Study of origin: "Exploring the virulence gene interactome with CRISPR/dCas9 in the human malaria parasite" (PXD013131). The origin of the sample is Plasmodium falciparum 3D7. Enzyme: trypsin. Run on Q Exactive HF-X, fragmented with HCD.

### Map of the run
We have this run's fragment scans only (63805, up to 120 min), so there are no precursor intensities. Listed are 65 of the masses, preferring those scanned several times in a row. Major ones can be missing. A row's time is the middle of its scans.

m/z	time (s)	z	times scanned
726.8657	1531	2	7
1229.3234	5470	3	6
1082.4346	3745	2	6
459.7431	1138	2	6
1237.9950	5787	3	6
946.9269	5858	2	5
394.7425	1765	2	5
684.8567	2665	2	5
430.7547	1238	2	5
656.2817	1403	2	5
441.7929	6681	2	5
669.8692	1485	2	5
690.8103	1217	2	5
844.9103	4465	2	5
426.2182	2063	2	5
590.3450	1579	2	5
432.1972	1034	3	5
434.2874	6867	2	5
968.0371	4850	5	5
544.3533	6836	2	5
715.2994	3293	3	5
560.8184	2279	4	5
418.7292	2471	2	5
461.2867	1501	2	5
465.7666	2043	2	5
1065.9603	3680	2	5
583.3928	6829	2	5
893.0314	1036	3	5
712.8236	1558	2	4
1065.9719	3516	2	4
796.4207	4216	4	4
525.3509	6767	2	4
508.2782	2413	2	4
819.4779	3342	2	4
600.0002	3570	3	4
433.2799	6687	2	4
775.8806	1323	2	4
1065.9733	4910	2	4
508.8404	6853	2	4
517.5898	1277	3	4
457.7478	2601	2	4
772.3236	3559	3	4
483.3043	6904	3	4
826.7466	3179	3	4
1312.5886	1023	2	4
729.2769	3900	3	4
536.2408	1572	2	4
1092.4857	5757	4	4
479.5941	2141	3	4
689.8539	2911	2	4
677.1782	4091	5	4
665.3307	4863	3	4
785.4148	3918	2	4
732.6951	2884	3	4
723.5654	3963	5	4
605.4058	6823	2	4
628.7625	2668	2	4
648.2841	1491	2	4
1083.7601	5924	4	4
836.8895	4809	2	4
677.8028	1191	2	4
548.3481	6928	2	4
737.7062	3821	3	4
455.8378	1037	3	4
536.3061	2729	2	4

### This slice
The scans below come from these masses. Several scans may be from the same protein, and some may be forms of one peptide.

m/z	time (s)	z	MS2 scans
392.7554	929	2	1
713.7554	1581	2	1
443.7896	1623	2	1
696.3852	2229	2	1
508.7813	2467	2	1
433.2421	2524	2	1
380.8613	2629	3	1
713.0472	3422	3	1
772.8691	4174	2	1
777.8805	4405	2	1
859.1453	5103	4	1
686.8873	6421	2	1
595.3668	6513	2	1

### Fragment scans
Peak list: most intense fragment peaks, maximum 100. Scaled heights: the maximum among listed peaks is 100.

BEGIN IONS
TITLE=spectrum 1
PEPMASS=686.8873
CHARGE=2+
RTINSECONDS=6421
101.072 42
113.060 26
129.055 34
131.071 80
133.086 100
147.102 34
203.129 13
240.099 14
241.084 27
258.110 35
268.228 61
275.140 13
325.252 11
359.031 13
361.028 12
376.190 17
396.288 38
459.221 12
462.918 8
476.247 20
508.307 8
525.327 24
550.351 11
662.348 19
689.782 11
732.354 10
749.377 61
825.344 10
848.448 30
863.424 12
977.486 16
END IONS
Proposed peptide: [+210.1984]-GQEVSSVNNTK
Assignment confidence: 0.85
Annotation:
immonium Q: 101.07
b1: 268.23
b2: 396.29
y4-NH3: 459.22
y4: 476.25
b3-NH3: 508.31
b3: 525.33
y6: 662.35
y7-NH3: 732.35
y7: 749.38
y8: 848.45
y9: 977.49

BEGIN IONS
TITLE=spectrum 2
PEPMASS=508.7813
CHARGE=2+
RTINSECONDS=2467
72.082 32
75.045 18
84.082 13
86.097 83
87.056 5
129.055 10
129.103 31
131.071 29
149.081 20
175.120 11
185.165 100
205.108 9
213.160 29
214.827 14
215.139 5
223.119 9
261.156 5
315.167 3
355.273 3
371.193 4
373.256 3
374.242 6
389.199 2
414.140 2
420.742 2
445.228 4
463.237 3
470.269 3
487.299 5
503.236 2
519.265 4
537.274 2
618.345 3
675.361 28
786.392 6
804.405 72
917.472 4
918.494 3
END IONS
Proposed peptide: VIEGMNVVR
Assignment confidence: 0.99
Annotation:
immonium V: 72.08
immonium L/I: 86.10
immonium N: 87.06
y1: 175.12
a2: 185.17
b2: 213.16
y3: 373.26
y4-NH3: 470.27
y4: 487.30
y5: 618.35
y6: 675.36
y7-H2O: 786.39
y7: 804.41

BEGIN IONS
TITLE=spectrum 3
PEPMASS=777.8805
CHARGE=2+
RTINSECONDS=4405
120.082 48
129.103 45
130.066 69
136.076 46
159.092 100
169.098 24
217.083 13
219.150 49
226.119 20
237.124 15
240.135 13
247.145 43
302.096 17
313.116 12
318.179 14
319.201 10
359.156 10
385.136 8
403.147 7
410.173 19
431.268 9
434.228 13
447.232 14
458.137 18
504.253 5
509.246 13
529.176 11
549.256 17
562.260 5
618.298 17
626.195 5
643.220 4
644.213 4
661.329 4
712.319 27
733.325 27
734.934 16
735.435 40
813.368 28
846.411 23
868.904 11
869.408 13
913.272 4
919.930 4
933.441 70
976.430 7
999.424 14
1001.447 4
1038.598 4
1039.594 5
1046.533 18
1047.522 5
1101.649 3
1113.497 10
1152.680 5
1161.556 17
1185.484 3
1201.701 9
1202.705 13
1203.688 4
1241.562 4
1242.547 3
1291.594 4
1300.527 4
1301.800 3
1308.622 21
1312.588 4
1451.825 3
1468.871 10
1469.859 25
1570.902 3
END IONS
Proposed peptide: VFFDISIDNSNAGR
Assignment confidence: 0.99
Annotation:
immonium F: 120.08
a2: 219.15
b2: 247.15
internal FFD: 410.17
y5: 504.25
b4: 509.25
y6: 618.30
y7: 733.33
y8: 846.41
y9: 933.44
y10: 1046.53
y11: 1161.56
y12-NH3: 1291.59
y12: 1308.62

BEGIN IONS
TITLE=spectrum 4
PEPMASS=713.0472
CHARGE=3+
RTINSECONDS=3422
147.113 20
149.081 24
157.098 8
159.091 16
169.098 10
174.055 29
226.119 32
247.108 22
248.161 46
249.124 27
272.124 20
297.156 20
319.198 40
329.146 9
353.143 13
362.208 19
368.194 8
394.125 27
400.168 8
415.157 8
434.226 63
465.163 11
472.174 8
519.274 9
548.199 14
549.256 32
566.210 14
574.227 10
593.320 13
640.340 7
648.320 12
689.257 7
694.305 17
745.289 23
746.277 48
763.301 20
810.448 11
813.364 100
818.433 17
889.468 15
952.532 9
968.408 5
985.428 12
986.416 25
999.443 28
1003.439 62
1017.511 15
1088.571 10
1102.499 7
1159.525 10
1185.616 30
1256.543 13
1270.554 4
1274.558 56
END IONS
Proposed peptide: LQNIGGGVAAAPAGAAAVETAEAK
Assignment confidence: 0.90
Annotation:
y1: 147.11
y5: 519.27
y13^2: 593.32
b7: 640.34
y6: 648.32
b9: 810.45
y8: 818.43
y9: 889.47
b11: 952.53
y11: 1017.51
y12: 1088.57
y13: 1185.62

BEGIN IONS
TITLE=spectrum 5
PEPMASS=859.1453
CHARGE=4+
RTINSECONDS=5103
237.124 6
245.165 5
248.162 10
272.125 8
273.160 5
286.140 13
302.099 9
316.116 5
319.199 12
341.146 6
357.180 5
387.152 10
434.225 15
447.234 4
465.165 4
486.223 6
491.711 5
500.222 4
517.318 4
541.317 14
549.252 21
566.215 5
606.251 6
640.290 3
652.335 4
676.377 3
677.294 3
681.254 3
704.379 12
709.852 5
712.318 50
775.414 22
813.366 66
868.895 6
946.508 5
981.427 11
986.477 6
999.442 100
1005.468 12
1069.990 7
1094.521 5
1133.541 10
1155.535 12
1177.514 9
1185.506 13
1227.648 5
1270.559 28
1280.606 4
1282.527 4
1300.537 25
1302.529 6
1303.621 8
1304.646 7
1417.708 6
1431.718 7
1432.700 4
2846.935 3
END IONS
Proposed peptide: no peptide assigned

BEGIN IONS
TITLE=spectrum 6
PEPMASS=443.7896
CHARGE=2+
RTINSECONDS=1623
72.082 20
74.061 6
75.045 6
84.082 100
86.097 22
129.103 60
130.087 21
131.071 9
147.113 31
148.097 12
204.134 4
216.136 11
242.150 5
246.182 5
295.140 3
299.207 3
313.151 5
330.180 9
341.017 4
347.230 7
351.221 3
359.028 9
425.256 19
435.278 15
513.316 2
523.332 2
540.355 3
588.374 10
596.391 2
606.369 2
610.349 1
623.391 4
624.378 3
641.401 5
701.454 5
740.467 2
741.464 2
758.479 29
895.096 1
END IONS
Proposed peptide: KGLIQISK
Assignment confidence: 0.99
Annotation:
immonium K-NH3: 84.08
immonium L/I: 86.10
y1-H2O: 129.10
y1-NH3: 130.09
y1: 147.11
y2-H2O: 216.14
b3: 299.21
y3: 347.23
p-NH3^2: 435.28
b5-NH3: 523.33
b5: 540.36
y5: 588.37
y6: 701.45
b7: 740.47
y7-NH3: 741.46
y7: 758.48

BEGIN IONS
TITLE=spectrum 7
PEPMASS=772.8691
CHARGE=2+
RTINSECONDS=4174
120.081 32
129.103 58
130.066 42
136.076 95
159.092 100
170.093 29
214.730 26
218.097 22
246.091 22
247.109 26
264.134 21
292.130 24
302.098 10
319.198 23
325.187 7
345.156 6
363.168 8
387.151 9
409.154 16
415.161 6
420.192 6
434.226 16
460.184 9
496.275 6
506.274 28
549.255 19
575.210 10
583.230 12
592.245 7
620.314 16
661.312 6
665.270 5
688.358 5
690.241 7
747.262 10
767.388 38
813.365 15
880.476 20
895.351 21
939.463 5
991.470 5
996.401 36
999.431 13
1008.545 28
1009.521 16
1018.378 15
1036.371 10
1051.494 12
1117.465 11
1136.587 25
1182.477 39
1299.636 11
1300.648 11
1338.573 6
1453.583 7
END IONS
Proposed peptide: NMYQQIFNPSFR
Assignment confidence: 0.99
Annotation:
immonium F: 120.08
immonium Y: 136.08
a2: 218.10
b2: 246.09
b3: 409.15
internal YQQ: 420.19
y4: 506.27
y5: 620.31
b5: 665.27
y6: 767.39
y7: 880.48
y8: 1008.55
y9: 1136.59
y10: 1299.64
y10 M+1: 1300.65

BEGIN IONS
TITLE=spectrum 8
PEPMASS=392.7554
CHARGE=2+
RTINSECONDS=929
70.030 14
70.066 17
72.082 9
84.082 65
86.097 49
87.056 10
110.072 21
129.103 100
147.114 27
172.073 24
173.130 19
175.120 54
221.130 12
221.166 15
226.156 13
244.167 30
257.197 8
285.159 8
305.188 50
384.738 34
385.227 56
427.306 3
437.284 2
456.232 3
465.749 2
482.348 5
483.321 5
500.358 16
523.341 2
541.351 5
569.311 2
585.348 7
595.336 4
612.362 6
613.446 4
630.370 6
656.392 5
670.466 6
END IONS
Proposed peptide: NGIKKPK
Assignment confidence: 0.99
Annotation:
immonium P: 70.07
immonium K-NH3: 84.08
immonium L/I: 86.10
a1: 87.06
y1-H2O: 129.10
y1: 147.11
b2: 172.07
y2-H2O: 226.16
y2: 244.17
b3: 285.16
internal GIKK: 427.31
y4-H2O: 482.35
y4: 500.36
b5-H2O: 523.34
b5: 541.35
y5: 613.45
y6: 670.47

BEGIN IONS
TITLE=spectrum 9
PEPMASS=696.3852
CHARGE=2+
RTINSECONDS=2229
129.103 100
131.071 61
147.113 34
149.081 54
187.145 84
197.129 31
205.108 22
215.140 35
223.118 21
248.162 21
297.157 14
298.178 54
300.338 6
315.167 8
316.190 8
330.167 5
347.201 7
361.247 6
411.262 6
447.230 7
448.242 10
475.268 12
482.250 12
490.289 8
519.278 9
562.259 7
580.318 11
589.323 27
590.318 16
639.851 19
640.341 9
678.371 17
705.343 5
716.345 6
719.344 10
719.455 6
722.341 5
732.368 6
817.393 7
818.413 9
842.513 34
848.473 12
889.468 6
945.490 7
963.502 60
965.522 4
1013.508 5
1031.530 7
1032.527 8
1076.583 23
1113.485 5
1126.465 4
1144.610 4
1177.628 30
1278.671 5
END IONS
Proposed peptide: LTTIDETKELTK
Assignment confidence: 0.99
Annotation:
y1-H2O: 129.10
y1: 147.11
a2: 187.15
b2-H2O: 197.13
b2: 215.14
y2: 248.16
b3-H2O: 298.18
b3: 316.19
internal TID: 330.17
y3: 361.25
b4-H2O: 411.26
y8^2: 482.25
y4: 490.29
y10-H2O^2: 580.32
y10^2: 589.32
y11^2: 639.85
y7: 848.47
y8-H2O: 945.49
y8: 963.50
b9-H2O: 1013.51
b9: 1031.53
b9 M+1: 1032.53
y9: 1076.58
b10: 1144.61
y10: 1177.63
y11: 1278.67

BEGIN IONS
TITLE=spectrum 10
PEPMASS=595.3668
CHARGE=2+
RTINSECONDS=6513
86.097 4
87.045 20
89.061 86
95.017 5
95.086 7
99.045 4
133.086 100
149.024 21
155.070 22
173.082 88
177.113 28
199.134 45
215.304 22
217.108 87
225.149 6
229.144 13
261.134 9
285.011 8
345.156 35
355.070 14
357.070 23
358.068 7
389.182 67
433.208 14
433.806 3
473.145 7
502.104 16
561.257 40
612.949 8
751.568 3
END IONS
Proposed peptide: unidentified

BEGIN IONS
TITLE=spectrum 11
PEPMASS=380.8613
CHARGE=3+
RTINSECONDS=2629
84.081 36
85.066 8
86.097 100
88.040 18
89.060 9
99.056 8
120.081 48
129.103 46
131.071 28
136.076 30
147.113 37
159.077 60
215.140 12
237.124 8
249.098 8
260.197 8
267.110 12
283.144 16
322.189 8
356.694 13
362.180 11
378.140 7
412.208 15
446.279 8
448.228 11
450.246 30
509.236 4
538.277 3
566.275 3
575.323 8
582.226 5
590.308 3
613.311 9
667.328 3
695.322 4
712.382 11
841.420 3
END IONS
Proposed peptide: DALEHEWIK
Assignment confidence: 0.99
Annotation:
immonium K-NH3: 84.08
immonium L/I: 86.10
a1: 88.04
y1-H2O: 129.10
y1: 147.11
a2: 159.08
internal EH-H2O: 249.10
y2: 260.20
internal EH: 267.11
y5^2: 356.69
y6-H2O^2: 412.21
y3: 446.28
internal LEHE: 509.24
internal HEWI: 566.28
y4: 575.32
y5: 712.38
y6: 841.42

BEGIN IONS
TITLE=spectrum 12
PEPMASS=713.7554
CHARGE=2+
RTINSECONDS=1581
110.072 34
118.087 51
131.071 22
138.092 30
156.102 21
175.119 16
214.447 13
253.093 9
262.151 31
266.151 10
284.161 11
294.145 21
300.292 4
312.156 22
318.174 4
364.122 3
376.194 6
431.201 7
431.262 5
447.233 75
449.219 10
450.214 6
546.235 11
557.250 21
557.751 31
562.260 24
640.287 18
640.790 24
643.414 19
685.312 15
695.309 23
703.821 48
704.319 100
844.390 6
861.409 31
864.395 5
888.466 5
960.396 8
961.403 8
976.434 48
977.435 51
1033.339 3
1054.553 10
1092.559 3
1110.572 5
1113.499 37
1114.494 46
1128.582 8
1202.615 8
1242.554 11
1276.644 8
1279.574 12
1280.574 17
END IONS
Proposed peptide: no reliable match

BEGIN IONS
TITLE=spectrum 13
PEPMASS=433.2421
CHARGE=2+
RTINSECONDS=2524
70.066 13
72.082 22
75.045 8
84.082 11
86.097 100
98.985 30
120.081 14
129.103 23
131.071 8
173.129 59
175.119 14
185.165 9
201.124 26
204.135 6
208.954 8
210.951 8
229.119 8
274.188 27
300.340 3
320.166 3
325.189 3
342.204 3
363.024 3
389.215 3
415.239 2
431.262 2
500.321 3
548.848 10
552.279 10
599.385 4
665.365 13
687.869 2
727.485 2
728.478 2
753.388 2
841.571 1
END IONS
Proposed peptide: SIIYDVR
Assignment confidence: 0.99
Annotation:
immonium V: 72.08
immonium L/I: 86.10
a2: 173.13
y1: 175.12
b2: 201.12
y2: 274.19
y3: 389.22
y4: 552.28
y5: 665.37

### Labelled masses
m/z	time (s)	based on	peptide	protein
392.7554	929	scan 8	NGIKKPK	60S ribosomal protein L29 (C6S3J6)
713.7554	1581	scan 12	no label	-
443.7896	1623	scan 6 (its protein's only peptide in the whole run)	KGLIQISK	GYF domain-containing protein (Q8IJ89) (rests on one peptide)
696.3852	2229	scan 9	LTTIDETKELTK	CDPK4
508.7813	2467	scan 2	VIEGMNVVR	Peptidyl-prolyl cis-trans isomerase (Q76NN7)
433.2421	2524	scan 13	SIIYDVR	Prohibitin (Q8IJP8)
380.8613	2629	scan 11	DALEHEWIK	CDPK4
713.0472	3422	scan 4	LQNIGGGVAAAPAGAAAVETAEAK	MAL3P3.19
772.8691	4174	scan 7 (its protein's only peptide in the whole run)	NMYQQIFNPSFR	E3 ubiquitin-protein ligase, putative (Q8IJZ4) (rests on one peptide)
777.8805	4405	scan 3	VFFDISIDNSNAGR	Peptidyl-prolyl cis-trans isomerase (Q76NN7)
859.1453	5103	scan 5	no label	-
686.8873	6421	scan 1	[+210.1984]-GQEVSSVNNTK	CDPK4
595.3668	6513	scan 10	no label	-

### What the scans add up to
- Scans 1, 9 and 11: 3 peptides of Calcium-dependent protein kinase 4 (CDPK4, Q8IBS5). These scans cover residues 2-12, 321-329 and 372-383 of its 528 residues.
- Scans 2 and 3: 2 peptides of Peptidyl-prolyl cis-trans isomerase (PF3D7_0322000, Q76NN7). These scans cover residues 7-20 and 139-147 of its 171 residues.